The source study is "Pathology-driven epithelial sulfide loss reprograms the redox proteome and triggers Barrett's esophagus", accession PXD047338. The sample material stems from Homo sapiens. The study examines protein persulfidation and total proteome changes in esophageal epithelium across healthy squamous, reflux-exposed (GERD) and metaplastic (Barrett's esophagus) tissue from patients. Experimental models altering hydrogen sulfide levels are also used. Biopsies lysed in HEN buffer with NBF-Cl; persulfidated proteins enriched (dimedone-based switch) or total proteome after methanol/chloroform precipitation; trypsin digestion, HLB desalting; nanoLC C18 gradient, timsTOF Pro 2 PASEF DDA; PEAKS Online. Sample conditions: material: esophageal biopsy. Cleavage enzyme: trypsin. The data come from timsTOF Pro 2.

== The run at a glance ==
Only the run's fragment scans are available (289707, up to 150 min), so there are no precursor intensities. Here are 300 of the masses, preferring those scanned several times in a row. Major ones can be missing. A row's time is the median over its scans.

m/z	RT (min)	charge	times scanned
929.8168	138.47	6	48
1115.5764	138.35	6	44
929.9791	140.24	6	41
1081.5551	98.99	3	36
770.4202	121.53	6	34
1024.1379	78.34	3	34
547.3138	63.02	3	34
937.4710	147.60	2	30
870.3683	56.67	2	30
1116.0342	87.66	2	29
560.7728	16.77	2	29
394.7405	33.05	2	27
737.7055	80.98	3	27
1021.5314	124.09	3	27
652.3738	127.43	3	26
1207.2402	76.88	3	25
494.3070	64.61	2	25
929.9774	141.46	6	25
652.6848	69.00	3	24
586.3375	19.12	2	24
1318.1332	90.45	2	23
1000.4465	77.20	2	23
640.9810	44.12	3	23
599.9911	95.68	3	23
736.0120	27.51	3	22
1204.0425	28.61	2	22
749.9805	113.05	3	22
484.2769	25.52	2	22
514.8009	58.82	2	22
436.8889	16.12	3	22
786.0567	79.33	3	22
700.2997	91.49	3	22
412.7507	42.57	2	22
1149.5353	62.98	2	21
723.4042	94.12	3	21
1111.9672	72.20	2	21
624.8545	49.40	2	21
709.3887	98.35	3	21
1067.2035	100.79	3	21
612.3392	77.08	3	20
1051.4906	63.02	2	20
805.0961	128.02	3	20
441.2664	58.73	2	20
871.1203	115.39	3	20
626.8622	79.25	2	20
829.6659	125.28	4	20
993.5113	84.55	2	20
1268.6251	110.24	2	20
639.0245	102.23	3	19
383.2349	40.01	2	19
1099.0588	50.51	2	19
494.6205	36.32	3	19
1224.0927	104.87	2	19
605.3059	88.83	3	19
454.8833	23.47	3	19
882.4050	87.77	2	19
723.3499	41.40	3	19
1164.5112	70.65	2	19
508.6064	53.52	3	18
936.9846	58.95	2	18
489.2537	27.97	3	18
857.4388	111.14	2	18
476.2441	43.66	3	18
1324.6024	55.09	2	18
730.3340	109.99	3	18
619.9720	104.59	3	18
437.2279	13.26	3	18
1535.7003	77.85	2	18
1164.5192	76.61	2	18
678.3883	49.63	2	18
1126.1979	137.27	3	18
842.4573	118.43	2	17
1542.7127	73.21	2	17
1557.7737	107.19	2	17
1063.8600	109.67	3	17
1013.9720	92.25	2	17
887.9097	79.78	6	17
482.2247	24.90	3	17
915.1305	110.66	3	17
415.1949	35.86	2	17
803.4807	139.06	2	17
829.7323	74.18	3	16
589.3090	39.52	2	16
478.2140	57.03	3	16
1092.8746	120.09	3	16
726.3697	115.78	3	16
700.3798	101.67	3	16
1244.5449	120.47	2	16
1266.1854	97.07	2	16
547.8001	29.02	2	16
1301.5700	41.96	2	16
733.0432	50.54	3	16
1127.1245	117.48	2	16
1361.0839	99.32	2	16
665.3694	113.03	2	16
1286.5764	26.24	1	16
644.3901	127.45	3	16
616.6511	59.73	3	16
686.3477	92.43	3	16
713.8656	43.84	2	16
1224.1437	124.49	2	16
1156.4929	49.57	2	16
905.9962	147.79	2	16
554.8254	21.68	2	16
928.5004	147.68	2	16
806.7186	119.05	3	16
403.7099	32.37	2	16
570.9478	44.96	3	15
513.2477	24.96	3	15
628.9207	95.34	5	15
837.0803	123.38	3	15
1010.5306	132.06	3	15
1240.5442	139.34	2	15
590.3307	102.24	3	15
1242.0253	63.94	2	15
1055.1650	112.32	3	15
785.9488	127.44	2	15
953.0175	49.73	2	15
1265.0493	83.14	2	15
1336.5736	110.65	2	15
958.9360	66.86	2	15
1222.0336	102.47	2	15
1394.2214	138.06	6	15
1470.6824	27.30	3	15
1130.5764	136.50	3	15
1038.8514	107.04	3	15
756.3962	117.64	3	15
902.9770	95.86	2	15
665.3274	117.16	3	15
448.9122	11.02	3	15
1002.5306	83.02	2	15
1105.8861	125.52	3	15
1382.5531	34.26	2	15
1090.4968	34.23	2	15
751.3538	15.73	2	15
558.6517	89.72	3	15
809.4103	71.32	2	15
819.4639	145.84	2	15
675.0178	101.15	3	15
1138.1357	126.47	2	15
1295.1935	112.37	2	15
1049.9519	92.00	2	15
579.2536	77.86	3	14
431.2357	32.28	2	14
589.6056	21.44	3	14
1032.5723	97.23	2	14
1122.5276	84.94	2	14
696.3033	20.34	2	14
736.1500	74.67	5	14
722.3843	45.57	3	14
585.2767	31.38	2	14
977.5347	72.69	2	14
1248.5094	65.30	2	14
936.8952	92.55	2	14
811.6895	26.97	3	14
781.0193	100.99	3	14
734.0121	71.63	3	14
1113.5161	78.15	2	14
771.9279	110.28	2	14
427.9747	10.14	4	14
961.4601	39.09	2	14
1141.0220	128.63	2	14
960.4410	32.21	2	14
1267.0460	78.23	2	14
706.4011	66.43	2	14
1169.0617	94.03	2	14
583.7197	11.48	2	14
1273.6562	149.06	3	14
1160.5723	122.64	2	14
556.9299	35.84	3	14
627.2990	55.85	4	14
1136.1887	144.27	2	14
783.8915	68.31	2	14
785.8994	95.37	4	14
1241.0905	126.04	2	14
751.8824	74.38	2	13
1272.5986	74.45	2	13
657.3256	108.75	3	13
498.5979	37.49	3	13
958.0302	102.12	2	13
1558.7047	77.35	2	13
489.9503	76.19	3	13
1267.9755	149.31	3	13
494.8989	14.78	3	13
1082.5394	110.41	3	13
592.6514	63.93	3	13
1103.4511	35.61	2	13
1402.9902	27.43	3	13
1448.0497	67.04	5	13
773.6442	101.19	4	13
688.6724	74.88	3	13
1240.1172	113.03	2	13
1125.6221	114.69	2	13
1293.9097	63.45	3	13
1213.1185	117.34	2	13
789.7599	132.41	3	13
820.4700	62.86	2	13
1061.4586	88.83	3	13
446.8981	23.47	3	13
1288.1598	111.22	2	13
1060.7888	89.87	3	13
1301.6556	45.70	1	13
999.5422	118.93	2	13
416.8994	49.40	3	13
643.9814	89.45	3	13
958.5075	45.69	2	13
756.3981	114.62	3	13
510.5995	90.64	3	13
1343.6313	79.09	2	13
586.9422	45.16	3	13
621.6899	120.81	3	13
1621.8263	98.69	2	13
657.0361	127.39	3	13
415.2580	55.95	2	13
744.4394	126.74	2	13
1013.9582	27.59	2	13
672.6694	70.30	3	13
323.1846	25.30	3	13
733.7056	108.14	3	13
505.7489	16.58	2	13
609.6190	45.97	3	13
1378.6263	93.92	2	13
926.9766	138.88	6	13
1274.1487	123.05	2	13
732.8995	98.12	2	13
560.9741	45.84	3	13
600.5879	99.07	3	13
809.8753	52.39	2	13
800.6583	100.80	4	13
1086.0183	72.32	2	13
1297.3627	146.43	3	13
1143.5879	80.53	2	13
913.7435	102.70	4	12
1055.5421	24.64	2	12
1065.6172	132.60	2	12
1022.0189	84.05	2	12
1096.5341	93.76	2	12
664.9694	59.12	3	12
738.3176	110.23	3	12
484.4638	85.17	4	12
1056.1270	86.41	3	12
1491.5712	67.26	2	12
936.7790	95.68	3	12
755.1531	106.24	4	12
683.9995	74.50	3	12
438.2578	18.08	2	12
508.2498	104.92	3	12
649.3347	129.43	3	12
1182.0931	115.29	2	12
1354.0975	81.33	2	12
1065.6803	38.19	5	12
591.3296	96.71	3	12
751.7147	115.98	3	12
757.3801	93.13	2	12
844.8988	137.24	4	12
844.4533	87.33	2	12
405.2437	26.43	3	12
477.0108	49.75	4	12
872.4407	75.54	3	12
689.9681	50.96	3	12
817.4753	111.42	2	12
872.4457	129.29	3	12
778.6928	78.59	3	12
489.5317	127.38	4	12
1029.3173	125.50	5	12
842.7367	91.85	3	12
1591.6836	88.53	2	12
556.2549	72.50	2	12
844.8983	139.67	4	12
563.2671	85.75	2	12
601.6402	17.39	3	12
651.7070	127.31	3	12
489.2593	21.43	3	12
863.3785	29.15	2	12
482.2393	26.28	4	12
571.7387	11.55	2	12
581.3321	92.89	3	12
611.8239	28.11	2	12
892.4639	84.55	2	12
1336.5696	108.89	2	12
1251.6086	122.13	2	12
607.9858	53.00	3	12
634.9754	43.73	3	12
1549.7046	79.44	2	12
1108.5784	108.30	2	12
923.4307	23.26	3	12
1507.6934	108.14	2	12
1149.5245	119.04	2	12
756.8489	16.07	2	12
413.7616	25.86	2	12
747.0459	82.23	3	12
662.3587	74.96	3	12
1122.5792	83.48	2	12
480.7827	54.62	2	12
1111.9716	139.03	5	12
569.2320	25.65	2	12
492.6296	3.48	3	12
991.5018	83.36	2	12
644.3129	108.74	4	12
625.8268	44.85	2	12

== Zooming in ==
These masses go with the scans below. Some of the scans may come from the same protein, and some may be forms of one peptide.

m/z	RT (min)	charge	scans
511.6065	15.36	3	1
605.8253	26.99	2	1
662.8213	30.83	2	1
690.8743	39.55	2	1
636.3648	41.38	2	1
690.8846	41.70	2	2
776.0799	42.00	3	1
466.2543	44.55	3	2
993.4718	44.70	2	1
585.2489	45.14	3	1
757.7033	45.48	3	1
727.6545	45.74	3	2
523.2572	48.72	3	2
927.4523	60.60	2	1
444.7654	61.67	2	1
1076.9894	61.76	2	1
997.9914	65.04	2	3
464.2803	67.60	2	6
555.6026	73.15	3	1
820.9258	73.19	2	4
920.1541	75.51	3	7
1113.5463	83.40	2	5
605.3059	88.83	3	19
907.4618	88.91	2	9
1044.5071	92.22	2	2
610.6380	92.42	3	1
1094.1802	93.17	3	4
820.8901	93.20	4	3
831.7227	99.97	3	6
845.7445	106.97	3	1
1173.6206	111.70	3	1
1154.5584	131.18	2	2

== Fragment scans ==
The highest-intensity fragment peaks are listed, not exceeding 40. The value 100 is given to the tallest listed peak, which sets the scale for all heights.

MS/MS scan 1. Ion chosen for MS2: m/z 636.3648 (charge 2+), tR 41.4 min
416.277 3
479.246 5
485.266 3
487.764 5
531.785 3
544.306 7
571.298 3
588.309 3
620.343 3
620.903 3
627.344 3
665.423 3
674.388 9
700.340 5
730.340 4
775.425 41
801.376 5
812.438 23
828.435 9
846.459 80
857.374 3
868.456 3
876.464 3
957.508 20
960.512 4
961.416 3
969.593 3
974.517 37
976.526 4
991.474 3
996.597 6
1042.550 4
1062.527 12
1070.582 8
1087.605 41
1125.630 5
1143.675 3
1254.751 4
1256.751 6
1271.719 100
Matches: {"AILQATLREEK": "99%"}
Interpreted peaks:
ion	m/z
y8-NH3 2+	479.246
y8 2+	487.764
y9 2+	544.306
y5	674.388
y6	775.425
y7	846.459
y8-NH3	957.508
y8	974.517
b9	996.597
y9-NH3	1070.582
y9	1087.605
b10	1125.630
precursor	1271.719

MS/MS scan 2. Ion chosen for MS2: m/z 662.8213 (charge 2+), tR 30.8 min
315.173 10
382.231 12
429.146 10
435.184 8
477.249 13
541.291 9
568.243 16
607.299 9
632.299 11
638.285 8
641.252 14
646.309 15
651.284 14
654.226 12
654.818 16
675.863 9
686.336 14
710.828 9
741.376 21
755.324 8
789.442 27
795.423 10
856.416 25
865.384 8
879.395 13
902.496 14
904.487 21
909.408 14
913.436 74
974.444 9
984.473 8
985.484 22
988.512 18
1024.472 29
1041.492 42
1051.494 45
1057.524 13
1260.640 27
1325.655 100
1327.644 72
Matches: {"SSVM[+15.9949]DGAIASGVSK": "60%"}
Interpreted peaks:
ion	m/z
y9	789.442
y10	904.487
b11-H2O	974.444
y11	1051.494

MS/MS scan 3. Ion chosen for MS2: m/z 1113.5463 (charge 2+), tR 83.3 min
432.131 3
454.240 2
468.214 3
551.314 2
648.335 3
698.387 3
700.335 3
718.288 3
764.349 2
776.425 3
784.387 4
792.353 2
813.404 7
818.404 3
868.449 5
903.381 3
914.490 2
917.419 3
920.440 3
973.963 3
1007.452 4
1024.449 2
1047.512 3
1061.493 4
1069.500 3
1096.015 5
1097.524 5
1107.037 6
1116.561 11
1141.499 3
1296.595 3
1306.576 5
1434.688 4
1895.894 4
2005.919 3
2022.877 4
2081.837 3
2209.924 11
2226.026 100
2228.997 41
Matches: no peptide assigned

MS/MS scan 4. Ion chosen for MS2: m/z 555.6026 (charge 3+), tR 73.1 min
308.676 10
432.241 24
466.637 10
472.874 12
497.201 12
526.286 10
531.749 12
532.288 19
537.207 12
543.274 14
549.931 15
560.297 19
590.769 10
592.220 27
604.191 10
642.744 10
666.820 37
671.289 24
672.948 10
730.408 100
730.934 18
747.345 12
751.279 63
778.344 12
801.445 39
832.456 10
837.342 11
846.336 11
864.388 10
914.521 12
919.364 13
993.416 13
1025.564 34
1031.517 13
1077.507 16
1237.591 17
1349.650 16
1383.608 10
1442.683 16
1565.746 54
Matches: {"VSEGGPAEIAGLQIGDK with an aluminium ion in place of three protons (+23.958 Da); the site is not settled": "40%"}
Interpreted peaks:
ion	m/z
y4	432.241
y5-NH3	543.274
precursor-NH3 3+	549.931
y5	560.297
y14-NH3 2+	666.820
y7	730.408
b8	751.279
y8	801.445
b9-H2O	846.336
y9	914.521
y14	1349.650
y16	1565.746

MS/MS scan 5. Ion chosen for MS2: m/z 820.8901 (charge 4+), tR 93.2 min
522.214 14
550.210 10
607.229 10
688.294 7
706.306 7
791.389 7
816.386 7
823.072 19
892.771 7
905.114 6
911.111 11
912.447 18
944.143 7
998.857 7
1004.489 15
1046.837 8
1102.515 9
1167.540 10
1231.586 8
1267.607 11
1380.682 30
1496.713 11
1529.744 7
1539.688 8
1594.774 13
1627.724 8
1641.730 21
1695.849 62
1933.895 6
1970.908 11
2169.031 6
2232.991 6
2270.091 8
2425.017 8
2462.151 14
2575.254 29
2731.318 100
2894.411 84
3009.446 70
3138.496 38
Matches: {"AAEDYGVIKTDM[+15.9949]FQTVDLFEGKDM[+15.9949]AAVQR": "99%"}
Interpreted peaks:
ion	m/z
b5	550.210
b6	607.229
b7-H2O	688.294
b7	706.306
precursor-H2O 4+	816.386
y24 3+	911.111
y16 2+	912.447
y27 3+	1046.837
y10-H2O	1102.515
y20 2+	1167.540
y21 2+	1231.586
y11	1267.607
y12	1380.682
y26-NH3 2+	1496.713
y14	1594.774
y15	1695.849
y19-CH4SO	2169.031
y19	2232.991
y21	2462.151
y22	2575.254
y24	2731.318
y25	2894.411
y26	3009.446
y27	3138.496

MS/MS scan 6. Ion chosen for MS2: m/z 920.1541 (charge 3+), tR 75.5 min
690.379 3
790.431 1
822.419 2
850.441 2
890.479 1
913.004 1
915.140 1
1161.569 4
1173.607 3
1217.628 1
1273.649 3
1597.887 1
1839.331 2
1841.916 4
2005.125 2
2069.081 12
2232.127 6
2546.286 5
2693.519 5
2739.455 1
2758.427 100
Matches: {"LVNSLYPDGSKPVKVPENPPSM[+15.9949]VFK": "60%"}
Interpreted peaks:
ion	m/z
b6	690.379
y23 2+	1273.649
b15	1597.887
y19	2069.081
y20	2232.127
y23	2546.286
precursor	2758.427

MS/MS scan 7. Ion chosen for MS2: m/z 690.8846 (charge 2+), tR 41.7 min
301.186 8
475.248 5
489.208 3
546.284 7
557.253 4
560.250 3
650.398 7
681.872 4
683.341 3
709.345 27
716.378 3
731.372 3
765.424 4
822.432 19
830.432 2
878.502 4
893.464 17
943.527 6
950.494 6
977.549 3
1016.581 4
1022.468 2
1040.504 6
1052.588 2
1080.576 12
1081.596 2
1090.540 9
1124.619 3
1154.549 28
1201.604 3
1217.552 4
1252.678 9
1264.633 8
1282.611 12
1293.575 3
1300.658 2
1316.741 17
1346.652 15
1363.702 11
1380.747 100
Matches: {"KQM[+15.9949]VIDVLHPGK": "99%"}
Interpreted peaks:
ion	m/z
y3	301.186
y6	650.398
precursor-H2O 2+	681.872
b6	731.372
y7	765.424
b7	830.432
y8	878.502
b8	943.527
b9-CH4SO	1016.581
a9	1052.588
b9	1080.576
y10	1124.619
y11	1252.678
Probably mixed in: VQNM[+15.9949]ALYADVGGK, 2+, precursor 691.34. Ions: y5 475.248, b4 489.208, y6 546.284, b5 560.250, y7 709.345, y8 822.432, y10 1040.504, y11 1154.549, y12 1282.611

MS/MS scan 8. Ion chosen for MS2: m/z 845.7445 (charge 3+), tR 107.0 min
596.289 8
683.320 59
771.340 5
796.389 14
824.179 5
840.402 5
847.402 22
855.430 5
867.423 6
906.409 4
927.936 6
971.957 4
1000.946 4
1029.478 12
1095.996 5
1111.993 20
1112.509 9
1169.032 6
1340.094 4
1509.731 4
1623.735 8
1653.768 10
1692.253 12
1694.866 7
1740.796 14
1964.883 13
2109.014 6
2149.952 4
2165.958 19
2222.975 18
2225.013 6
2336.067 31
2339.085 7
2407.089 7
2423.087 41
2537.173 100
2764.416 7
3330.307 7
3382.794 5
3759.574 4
Matches: {"KAINDLDRDFWNNNESTVQQK": "60%"}
Interpreted peaks:
ion	m/z
y9-H2O	1029.478
y18 2+	1111.993
y18	2222.975
y19	2336.067
y20	2407.089

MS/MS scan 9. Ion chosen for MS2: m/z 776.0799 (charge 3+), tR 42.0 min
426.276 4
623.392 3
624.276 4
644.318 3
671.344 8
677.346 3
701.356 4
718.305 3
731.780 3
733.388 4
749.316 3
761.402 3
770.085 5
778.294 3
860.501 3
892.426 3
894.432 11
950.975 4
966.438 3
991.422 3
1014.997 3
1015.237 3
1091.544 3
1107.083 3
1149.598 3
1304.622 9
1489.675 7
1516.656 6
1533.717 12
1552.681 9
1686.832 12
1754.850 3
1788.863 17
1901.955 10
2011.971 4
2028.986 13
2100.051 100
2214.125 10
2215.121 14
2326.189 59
Matches: {"ILAQITGTEHLKESEADNTKK": "90%"}
Interpreted peaks:
ion	m/z
b4	426.276
b14 2+	761.402
precursor-H2O 3+	770.085
y8	892.426
y16 2+	894.432
y17 2+	950.975
y18 2+	1014.997
y20 2+	1107.083
y15	1686.832
y18-NH3	2011.971
y18	2028.986
y19	2100.051
precursor	2326.189

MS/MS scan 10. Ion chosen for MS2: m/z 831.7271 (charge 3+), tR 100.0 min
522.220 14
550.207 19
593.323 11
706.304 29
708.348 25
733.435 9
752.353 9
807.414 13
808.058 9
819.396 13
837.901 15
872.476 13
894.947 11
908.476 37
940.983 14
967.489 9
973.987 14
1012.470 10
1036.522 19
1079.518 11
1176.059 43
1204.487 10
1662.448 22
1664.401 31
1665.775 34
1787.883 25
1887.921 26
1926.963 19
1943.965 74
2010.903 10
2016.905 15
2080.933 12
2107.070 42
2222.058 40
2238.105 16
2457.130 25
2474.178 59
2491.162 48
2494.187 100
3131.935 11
Compared with scan 5, this peptide measures about 787.37 Da lighter. Recurring here: that scan's b5 and b7. Shifted by that mass, divided by the ion's charge: that scan's y12 to 593.323 (y5 here), y14 to 807.414 (y7 here), y15 to 908.476 (y8 here), y21 2+ to 837.901 (y14 2+ here), y22 to 1787.883 (y15 here).
Matches: {"AAEDYGVIKTDM[+15.9949]FQTVDLFEGK": "99%"}
Interpreted peaks:
ion	m/z
a5	522.220
b5	550.207
y5	593.323
b7	706.304
y6	708.348
y7	807.414
b8	819.396
y14 2+	837.901
y8	908.476
y9	1036.522
y20 2+	1176.059
y15	1787.883
y17-NH3	1926.963
y17	1943.965
y18	2107.070
y19	2222.058

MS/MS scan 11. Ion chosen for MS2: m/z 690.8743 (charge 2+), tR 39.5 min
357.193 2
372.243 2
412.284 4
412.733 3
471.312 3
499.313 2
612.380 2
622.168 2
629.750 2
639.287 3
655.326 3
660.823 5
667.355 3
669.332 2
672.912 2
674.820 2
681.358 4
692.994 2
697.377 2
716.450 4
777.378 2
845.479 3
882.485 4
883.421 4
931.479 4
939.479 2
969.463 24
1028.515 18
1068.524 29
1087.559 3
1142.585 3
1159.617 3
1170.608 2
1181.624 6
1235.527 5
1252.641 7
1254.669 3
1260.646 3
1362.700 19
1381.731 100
Matches: {"KALVSSESYLQR": "90%"}
Interpreted peaks:
ion	m/z
b4	412.284
b5	499.313
b7-H2O	697.377
y6-H2O	777.378
y8	969.463
y9	1068.524
y10	1181.624
y11	1252.641

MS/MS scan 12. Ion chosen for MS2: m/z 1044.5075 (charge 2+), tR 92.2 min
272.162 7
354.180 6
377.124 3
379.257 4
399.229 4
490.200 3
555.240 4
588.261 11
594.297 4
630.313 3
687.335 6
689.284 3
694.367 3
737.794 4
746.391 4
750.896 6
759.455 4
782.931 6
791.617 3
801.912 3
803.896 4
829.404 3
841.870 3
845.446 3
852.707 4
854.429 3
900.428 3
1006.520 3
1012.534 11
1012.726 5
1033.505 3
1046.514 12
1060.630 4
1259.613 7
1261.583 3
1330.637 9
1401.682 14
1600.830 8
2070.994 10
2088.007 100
Matches: {"[+42.0106]-M[+15.9949]EGLVVAAGGDVSLHNFSAR": "90%"}
Interpreted peaks:
ion	m/z
b5	588.261
y5	594.297
y12 2+	630.313
b6	687.335
y15 2+	750.896
b8	829.404
y9-H2O	1012.534
y12	1259.613
y13	1330.637
y14	1401.682
precursor	2088.007

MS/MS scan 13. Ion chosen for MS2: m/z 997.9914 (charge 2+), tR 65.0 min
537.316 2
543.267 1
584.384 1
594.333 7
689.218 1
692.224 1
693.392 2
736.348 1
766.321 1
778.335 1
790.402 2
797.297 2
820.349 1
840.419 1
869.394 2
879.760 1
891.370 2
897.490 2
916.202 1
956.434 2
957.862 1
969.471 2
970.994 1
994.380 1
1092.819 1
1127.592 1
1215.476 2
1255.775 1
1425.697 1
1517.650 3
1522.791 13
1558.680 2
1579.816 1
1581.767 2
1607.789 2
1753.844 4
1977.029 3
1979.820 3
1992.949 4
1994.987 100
Matches: {"ALGSSGPPSDGTAGFVGPPAPR": "90%"}
Interpreted peaks:
ion	m/z
y5	537.316
y6	594.333
y7	693.392
b9-H2O	736.348
y17 2+	790.402
b10	869.394
y9	897.490
y15	1425.697
y16	1522.791
y17	1579.816
y19	1753.844
precursor	1994.987

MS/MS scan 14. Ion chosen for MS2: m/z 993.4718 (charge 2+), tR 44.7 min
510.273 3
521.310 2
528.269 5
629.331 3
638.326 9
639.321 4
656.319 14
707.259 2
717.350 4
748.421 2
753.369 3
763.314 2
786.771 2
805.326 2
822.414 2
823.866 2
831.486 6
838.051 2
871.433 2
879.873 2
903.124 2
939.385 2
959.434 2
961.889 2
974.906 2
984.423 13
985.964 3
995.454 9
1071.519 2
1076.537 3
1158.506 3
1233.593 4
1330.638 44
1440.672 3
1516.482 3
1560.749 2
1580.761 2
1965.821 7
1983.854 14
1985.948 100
Matches: no confident match

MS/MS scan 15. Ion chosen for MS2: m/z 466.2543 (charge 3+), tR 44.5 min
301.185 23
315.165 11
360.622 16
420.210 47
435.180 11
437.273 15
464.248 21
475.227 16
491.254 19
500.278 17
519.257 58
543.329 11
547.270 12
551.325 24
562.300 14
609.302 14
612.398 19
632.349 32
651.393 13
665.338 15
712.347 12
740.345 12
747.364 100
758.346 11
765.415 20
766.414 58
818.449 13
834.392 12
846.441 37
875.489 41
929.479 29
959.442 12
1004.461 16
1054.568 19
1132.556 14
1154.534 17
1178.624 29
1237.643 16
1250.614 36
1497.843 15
Matches: {"KQM[+31.9898]VIDVLHPGK": "40%"}
Interpreted peaks:
ion	m/z
y3	301.185
b4	519.257
y5	551.325
b5	632.349
b6	747.364
y7	765.415
b7	846.441

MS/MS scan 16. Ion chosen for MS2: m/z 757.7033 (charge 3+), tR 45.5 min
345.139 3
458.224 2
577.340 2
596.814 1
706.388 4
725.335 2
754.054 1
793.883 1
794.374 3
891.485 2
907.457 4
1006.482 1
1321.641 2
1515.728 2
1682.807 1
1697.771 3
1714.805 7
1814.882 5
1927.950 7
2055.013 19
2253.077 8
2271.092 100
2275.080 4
Matches: {"TDGALVQHQEWDGKESTITR": "90%"}
Interpreted peaks:
ion	m/z
b4	345.139
b5	458.224
y5	577.340
y13 2+	793.883
y8	891.485
y15 2+	907.457
y11	1321.641
y14-NH3	1697.771
y14	1714.805
y18	2055.013
precursor	2271.092

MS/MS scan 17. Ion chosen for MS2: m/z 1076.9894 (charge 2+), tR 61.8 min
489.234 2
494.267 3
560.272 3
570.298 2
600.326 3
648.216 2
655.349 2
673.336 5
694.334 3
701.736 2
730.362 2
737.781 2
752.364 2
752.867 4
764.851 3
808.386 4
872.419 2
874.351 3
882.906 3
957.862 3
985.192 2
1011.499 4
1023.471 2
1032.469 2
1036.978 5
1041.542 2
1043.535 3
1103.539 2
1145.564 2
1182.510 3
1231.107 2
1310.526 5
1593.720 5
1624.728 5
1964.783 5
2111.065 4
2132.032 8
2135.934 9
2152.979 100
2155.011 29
Matches: {"SSQVSALGLEAQEDEDPSYK": "90%"}
Interpreted peaks:
ion	m/z
b5	489.234
y4	494.267
b6	560.272
b7-H2O	655.349
b8	730.362
b11	1043.535
y11	1310.526
y14	1593.720
precursor	2152.979

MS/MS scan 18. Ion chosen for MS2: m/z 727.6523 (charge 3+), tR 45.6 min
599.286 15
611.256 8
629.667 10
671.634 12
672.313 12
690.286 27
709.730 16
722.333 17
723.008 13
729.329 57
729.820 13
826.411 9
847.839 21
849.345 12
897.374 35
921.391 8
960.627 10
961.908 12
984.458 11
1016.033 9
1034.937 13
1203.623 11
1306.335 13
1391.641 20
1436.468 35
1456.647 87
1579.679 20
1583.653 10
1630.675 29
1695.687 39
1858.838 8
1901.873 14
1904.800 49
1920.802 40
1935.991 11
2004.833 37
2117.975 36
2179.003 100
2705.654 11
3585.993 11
Matches: no confident match

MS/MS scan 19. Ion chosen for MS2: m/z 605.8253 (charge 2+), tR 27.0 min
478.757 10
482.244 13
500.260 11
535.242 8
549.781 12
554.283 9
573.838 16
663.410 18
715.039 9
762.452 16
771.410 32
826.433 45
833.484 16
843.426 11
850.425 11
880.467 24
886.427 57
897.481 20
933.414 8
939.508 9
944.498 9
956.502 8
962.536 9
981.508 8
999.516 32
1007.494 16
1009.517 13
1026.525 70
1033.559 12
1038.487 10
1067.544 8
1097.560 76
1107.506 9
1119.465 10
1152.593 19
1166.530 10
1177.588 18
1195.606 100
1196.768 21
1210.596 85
Matches: {"IAEAYQM[+15.9949]LKK": "90%"}
Interpreted peaks:
ion	m/z
y6-CH4SO	762.452
y6	826.433
y7-CH4SO	833.484
y7-NH3	880.467
y7	897.481
y8-CH4SO	962.536
y8-NH3	1009.517
y8	1026.525
y9	1097.560

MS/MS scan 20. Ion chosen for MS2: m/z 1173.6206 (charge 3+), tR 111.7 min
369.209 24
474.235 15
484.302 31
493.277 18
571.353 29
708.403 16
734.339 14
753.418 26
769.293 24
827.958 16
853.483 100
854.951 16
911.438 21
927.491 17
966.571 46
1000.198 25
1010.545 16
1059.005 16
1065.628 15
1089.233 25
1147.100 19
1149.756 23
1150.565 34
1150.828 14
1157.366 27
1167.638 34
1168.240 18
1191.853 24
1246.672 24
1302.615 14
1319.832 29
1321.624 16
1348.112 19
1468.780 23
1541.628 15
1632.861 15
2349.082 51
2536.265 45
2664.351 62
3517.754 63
Matches: {"AQAALQAVSAVQSGSLALSGGPSNEGTVLPGQSPVLR picked at isotope +1": "55%"}
Interpreted peaks:
ion	m/z
y5	571.353
b8	753.418
y8	853.483
y9	966.571
b11	1010.545
y10	1065.628
y24 2+	1147.100
y16-H2O	1632.861

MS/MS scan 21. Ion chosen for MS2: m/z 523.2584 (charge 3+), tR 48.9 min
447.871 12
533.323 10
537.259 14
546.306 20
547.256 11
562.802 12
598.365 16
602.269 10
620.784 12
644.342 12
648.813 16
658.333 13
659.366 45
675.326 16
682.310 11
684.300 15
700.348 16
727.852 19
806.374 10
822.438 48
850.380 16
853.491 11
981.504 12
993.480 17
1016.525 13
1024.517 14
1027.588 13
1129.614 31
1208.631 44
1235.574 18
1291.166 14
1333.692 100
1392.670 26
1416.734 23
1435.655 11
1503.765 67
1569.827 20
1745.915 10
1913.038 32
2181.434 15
Matches: {"SM[+15.9949]GFIGHYLDQKR": "90%"}
Interpreted peaks:
ion	m/z
y4	546.306
y6	822.438
y8	1016.525
y9	1129.614
y11	1333.692
y12-CH4SO	1416.734

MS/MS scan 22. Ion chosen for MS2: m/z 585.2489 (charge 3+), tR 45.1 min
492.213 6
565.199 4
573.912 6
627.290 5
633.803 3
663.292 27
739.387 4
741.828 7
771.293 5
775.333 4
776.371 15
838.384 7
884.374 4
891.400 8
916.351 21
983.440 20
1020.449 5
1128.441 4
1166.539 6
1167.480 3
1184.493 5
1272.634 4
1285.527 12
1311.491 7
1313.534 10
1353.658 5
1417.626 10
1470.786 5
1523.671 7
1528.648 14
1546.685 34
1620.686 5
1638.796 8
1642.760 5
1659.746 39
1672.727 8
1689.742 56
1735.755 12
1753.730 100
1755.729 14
Matches: {"N[+0.9840]DGHYRGDPNWFM[+15.9949]K": "45%", "N[+0.9840]DGHYRGDPNW[+15.9949]FMK": "15%"}
Same sequence; the site is what is uncertain.
Interpreted peaks, taking the likeliest candidate:
ion	m/z
y4	627.290
y6	838.384
b8	916.351
y9	1166.539
a11	1285.527
b11	1313.534
y12	1523.671
y13-H2O	1620.686
precursor	1753.730

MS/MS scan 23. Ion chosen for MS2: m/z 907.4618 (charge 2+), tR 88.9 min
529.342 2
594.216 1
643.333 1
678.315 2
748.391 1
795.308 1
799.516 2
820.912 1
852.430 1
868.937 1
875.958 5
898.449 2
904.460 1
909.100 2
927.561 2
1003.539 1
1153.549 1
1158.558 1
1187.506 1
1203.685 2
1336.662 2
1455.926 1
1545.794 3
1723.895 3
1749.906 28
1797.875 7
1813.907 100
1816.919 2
Matches: {"GFDEYM[+15.9949]KELGVGIALR": "60%"}
Interpreted peaks:
ion	m/z
y5	529.342
b5-H2O	594.216
precursor-H2O 2+	898.449
y9	927.561
precursor	1813.907

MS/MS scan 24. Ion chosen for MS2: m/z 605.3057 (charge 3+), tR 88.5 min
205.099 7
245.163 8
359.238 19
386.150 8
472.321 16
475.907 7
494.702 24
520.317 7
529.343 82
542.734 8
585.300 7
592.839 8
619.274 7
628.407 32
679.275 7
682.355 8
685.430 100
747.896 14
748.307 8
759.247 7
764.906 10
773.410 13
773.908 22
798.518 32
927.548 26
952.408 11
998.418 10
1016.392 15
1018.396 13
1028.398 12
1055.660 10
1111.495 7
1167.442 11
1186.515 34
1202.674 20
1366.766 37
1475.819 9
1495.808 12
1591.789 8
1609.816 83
Matches: {"GFDEYM[+15.9949]KELGVGIALR": "99%"}
Interpreted peaks:
ion	m/z
b2	205.099
y3	359.238
y4	472.321
y5	529.343
y11-H2O 2+	592.839
y6	628.407
y7	685.430
y13 2+	747.896
b6	759.247
y8	798.518
y9	927.548
b8	1016.392
y10	1055.660
b9-H2O	1111.495
b10	1186.515
y11	1202.674
y14-H2O	1591.789
y14	1609.816

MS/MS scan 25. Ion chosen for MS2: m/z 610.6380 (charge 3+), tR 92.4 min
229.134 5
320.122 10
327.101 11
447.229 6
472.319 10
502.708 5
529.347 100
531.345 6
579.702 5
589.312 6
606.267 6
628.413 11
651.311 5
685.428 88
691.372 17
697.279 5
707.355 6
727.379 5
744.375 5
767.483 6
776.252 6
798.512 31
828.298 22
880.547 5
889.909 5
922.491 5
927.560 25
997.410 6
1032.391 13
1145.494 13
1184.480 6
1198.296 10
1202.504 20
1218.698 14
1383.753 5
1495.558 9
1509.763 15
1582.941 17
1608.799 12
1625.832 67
Against scan 24, this peptide measures about 16.00 Da heavier. Recurring here: that scan's y4, y5, y6, y7, y8 and y9. Shifted by that mass: scan 24's b8 to 1032.391, b10 to 1202.504, y11 to 1218.698, y14 to 1625.832.
Matches: {"GFDEYM[+31.9898]KELGVGIALR": "90%"}
Interpreted peaks:
ion	m/z
b3	320.122
int(YM[+31.9898])	327.101
y4	472.319
y5	529.347
y6	628.413
y7	685.428
y12 2+	691.372
y8	798.512
y9	927.560
b8	1032.391
b9	1145.494
b10-H2O	1184.480
b10	1202.504
y11	1218.698
y14-NH3	1608.799
y14	1625.832

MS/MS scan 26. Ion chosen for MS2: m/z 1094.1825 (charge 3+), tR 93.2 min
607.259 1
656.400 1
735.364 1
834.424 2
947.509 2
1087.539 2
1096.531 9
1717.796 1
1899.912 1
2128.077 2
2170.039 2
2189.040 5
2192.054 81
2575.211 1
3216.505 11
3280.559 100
Matches: {"AAEDYGVIKTDM[+15.9949]FQTVDLFEGKDM[+15.9949]AAVQR": "60%"}
Interpreted peaks:
ion	m/z
y22	2575.211
precursor	3280.559

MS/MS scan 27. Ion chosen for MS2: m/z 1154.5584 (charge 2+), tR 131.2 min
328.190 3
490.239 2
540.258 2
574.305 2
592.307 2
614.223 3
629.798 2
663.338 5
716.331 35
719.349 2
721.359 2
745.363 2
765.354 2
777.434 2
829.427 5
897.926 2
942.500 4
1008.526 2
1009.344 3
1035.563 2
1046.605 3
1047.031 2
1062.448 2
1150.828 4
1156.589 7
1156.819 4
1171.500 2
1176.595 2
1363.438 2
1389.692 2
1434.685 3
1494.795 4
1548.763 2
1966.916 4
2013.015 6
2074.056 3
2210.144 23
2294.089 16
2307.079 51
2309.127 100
Matches: {"GAS[+79.9663]PPISAIEEFSIIPEAPM[+15.9949]R": "65%", "GAS[+79.9663]PPISAIEEFSIIPEAP[+15.9949]MR": "10%"}
Same sequence; the site is what is uncertain.
Interpreted peaks, taking the likeliest candidate:
ion	m/z
y4	490.239
b7-H3PO4	592.307
b8-H3PO4	663.338
y6	716.331
y8	942.500
y10	1176.595
y12	1434.685
y18	2013.015

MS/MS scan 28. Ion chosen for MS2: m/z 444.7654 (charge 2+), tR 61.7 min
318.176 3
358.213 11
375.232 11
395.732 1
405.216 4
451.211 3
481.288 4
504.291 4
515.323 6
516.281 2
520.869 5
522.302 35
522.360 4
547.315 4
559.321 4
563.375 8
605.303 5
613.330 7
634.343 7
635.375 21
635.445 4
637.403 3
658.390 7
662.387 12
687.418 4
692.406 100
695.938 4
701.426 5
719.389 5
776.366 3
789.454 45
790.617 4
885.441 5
Matches: {"VPGIFISR": "99%"}
Interpreted peaks:
ion	m/z
int(GIF)	318.176
y3-NH3	358.213
y3	375.232
y4-H2O	504.291
y4	522.302
y5	635.375
y6	692.406
y7	789.454

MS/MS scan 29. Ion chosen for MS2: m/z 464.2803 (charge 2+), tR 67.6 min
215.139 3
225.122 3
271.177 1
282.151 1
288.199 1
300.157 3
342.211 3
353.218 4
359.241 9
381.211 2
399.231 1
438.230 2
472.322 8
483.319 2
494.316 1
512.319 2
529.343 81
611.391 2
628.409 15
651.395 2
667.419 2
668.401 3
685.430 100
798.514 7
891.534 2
Relative to scan 24, the neutral mass is about 886.35 Da lighter. The peaks in common include that scan's y3, y4, y5, y6, y7 and y8. Moved by the same mass: that scan's b10 to 300.157 (b3 here).
Matches: {"ELGVGIALR": "99%"}
Interpreted peaks:
ion	m/z
a2	215.139
b2-H2O	225.122
y2-NH3	271.177
y2	288.199
b3	300.157
y3-NH3	342.211
y3	359.241
b4-H2O	381.211
b5-H2O	438.230
y4	472.322
y5-NH3	512.319
y5	529.343
y6-NH3	611.391
y6	628.409
y7-NH3	668.401
y7	685.430
y8	798.514

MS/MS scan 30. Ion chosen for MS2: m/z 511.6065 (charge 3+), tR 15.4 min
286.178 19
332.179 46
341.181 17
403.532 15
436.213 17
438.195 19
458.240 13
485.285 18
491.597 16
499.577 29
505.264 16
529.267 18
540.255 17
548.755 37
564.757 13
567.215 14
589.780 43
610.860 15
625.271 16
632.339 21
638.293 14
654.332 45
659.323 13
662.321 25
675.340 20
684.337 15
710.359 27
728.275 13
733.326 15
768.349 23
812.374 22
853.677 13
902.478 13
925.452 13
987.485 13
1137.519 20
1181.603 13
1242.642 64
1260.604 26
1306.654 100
Matches: {"LIKEM[+15.9949]VQEDQKR": "90%"}
Interpreted peaks:
ion	m/z
y4-NH3	529.267
y9 2+	589.780
y5	675.340
y11 2+	710.359
y7	902.478
y10-CH4SO	1242.642
y10	1306.654

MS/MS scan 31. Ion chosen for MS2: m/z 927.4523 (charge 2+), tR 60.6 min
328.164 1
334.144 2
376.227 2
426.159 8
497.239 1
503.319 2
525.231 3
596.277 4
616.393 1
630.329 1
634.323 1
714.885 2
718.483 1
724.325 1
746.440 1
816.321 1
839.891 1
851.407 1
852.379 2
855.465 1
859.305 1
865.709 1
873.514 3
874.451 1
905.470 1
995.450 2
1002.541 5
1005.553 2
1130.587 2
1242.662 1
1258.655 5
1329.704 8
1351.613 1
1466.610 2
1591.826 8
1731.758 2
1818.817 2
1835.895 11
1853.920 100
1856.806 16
Matches: {"FDYVAQQEQELDIKK": "90%"}
Interpreted peaks:
ion	m/z
b3	426.159
a4	497.239
y4	503.319
b4	525.231
b5	596.277
y5	616.393
y12 2+	714.885
b6	724.325
b7	852.379
y7	873.514
y8	1002.541
y9	1130.587
y10	1258.655
y11	1329.704
b11	1351.613
b12	1466.610
y13	1591.826
precursor	1853.920

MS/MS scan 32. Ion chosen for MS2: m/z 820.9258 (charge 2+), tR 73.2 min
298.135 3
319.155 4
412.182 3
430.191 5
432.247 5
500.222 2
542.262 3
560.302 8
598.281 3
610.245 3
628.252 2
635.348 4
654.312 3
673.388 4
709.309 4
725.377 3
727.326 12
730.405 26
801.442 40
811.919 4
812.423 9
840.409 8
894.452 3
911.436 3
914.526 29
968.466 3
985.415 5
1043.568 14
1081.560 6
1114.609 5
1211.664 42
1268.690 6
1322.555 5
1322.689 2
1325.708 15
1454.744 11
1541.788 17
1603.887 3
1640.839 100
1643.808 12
Matches: {"VSEGGPAEIAGLQIGDK": "99%"}
Interpreted peaks:
ion	m/z
b3-H2O	298.135
y3	319.155
b5-H2O	412.182
b5	430.191
y4	432.247
y5	560.302
b7	598.281
y6	673.388
b8-H2O	709.309
b8	727.326
y7	730.405
y8	801.442
precursor-H2O 2+	811.919
precursor-NH3 2+	812.423
b9	840.409
b10	911.436
y9	914.526
b11	968.466
y10	1043.568
b12	1081.560
y11	1114.609
y12	1211.664
y13	1268.690
b14	1322.689
y14	1325.708
y15	1454.744
y16	1541.788
precursor	1640.839

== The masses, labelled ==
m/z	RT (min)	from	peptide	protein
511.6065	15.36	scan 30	LIKEM[+15.9949]VQEDQKR	GGA1
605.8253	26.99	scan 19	IAEAYQM[+15.9949]LKK	GGA1
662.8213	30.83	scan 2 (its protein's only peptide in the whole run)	SSVM[+15.9949]DGAIASGVSK (uncertain)	WDR20, if the peptide is right (rests on one peptide)
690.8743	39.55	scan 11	KALVSSESYLQR	ARHGEF5
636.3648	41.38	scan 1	AILQATLREEK	AIMP1
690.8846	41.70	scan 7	KQM[+15.9949]VIDVLHPGK	RPS24
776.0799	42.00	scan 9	ILAQITGTEHLKESEADNTKK	PDLIM5
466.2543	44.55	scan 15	KQM[+31.9898]VIDVLHPGK (only a guess)	RPS24, if the peptide is right
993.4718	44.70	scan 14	unknown	-
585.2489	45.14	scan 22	N[+0.9840]DGHYRGDPNWFM[+15.9949]K (only a guess)	TAGLN, if the peptide is right
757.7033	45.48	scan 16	TDGALVQHQEWDGKESTITR	FABP5 (or a close relative)
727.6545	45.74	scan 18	unknown	-
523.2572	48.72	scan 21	SM[+15.9949]GFIGHYLDQKR	ACLY
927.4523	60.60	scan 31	FDYVAQQEQELDIKK	NCK1
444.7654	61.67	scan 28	VPGIFISR	PARD6G (or a close relative)
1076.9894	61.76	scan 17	SSQVSALGLEAQEDEDPSYK	ARHGEF5 (or a close relative)
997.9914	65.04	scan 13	ALGSSGPPSDGTAGFVGPPAPR	PARD6G
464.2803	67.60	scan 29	ELGVGIALR	FABP5
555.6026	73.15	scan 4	VSEGGPAEIAGLQIGDK plus an aluminium ion in place of three protons (+23.958 Da), site not determined (only a guess)	TAX1BP3, if the peptide is right
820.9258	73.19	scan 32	VSEGGPAEIAGLQIGDK	TAX1BP3
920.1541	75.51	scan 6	LVNSLYPDGSKPVKVPENPPSM[+15.9949]VFK (uncertain)	TAGLN, if the peptide is right
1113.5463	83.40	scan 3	unknown	-
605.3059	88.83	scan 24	GFDEYM[+15.9949]KELGVGIALR	FABP5
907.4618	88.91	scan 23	GFDEYM[+15.9949]KELGVGIALR (uncertain)	FABP5, if the peptide is right
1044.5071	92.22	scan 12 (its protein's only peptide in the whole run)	[+42.0106]-M[+15.9949]EGLVVAAGGDVSLHNFSAR	PSMG4 (rests on one peptide)
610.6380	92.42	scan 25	GFDEYM[+31.9898]KELGVGIALR	FABP5
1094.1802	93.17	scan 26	AAEDYGVIKTDM[+15.9949]FQTVDLFEGKDM[+15.9949]AAVQR (uncertain)	TAGLN, if the peptide is right
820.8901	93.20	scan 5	AAEDYGVIKTDM[+15.9949]FQTVDLFEGKDM[+15.9949]AAVQR	TAGLN
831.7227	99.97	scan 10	AAEDYGVIKTDM[+15.9949]FQTVDLFEGK	TAGLN
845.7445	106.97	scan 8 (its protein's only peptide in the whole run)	KAINDLDRDFWNNNESTVQQK (uncertain)	SYT7 (or a close relative), if the peptide is right (rests on one peptide)
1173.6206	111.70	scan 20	AQAALQAVSAVQSGSLALSGGPSNEGTVLPGQSPVLR picked at isotope +1 (uncertain)	PTBP3, if the peptide is right
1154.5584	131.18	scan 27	GAS[+79.9663]PPISAIEEFSIIPEAPM[+15.9949]R (uncertain)	ARHGEF5 (or a close relative), if the peptide is right

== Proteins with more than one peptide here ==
- Scans 5 and 10: 2 peptides of Transgelin (TAGLN, Q01995). These scans cover residues 100-128 of its 201 residues. Scans 6, 22 and 26 may belong here too.
- Scans 11 and 17: 2 peptides of Rho guanine nucleotide exchange factor 5 (ARHGEF5, Q12774). These scans cover residues 30-49 and 1132-1143 of its 1597 residues. 1 of the peptides could also come from a close relative. Scan 27 may belong here too.
- Scans 13 and 28: 2 peptides of Partitioning defective 6 homolog gamma (PARD6G, Q9BYG4). These scans cover residues 190-197 and 262-283 of its 376 residues. 1 of the peptides could also come from a close relative.
- Scans 16, 24, 25 and 29: 3 peptides of Fatty acid-binding protein 5 (FABP5, Q01469). These scans cover residues 18-33 and 90-109 of its 135 residues. 1 of the peptides could also come from a close relative. Scan 23 may belong here too.
- Scans 19 and 30: 2 peptides of ADP-ribosylation factor-binding protein GGA1 (GGA1, Q9UJY5). These scans cover residues 132-141 and 196-207 of its 639 residues.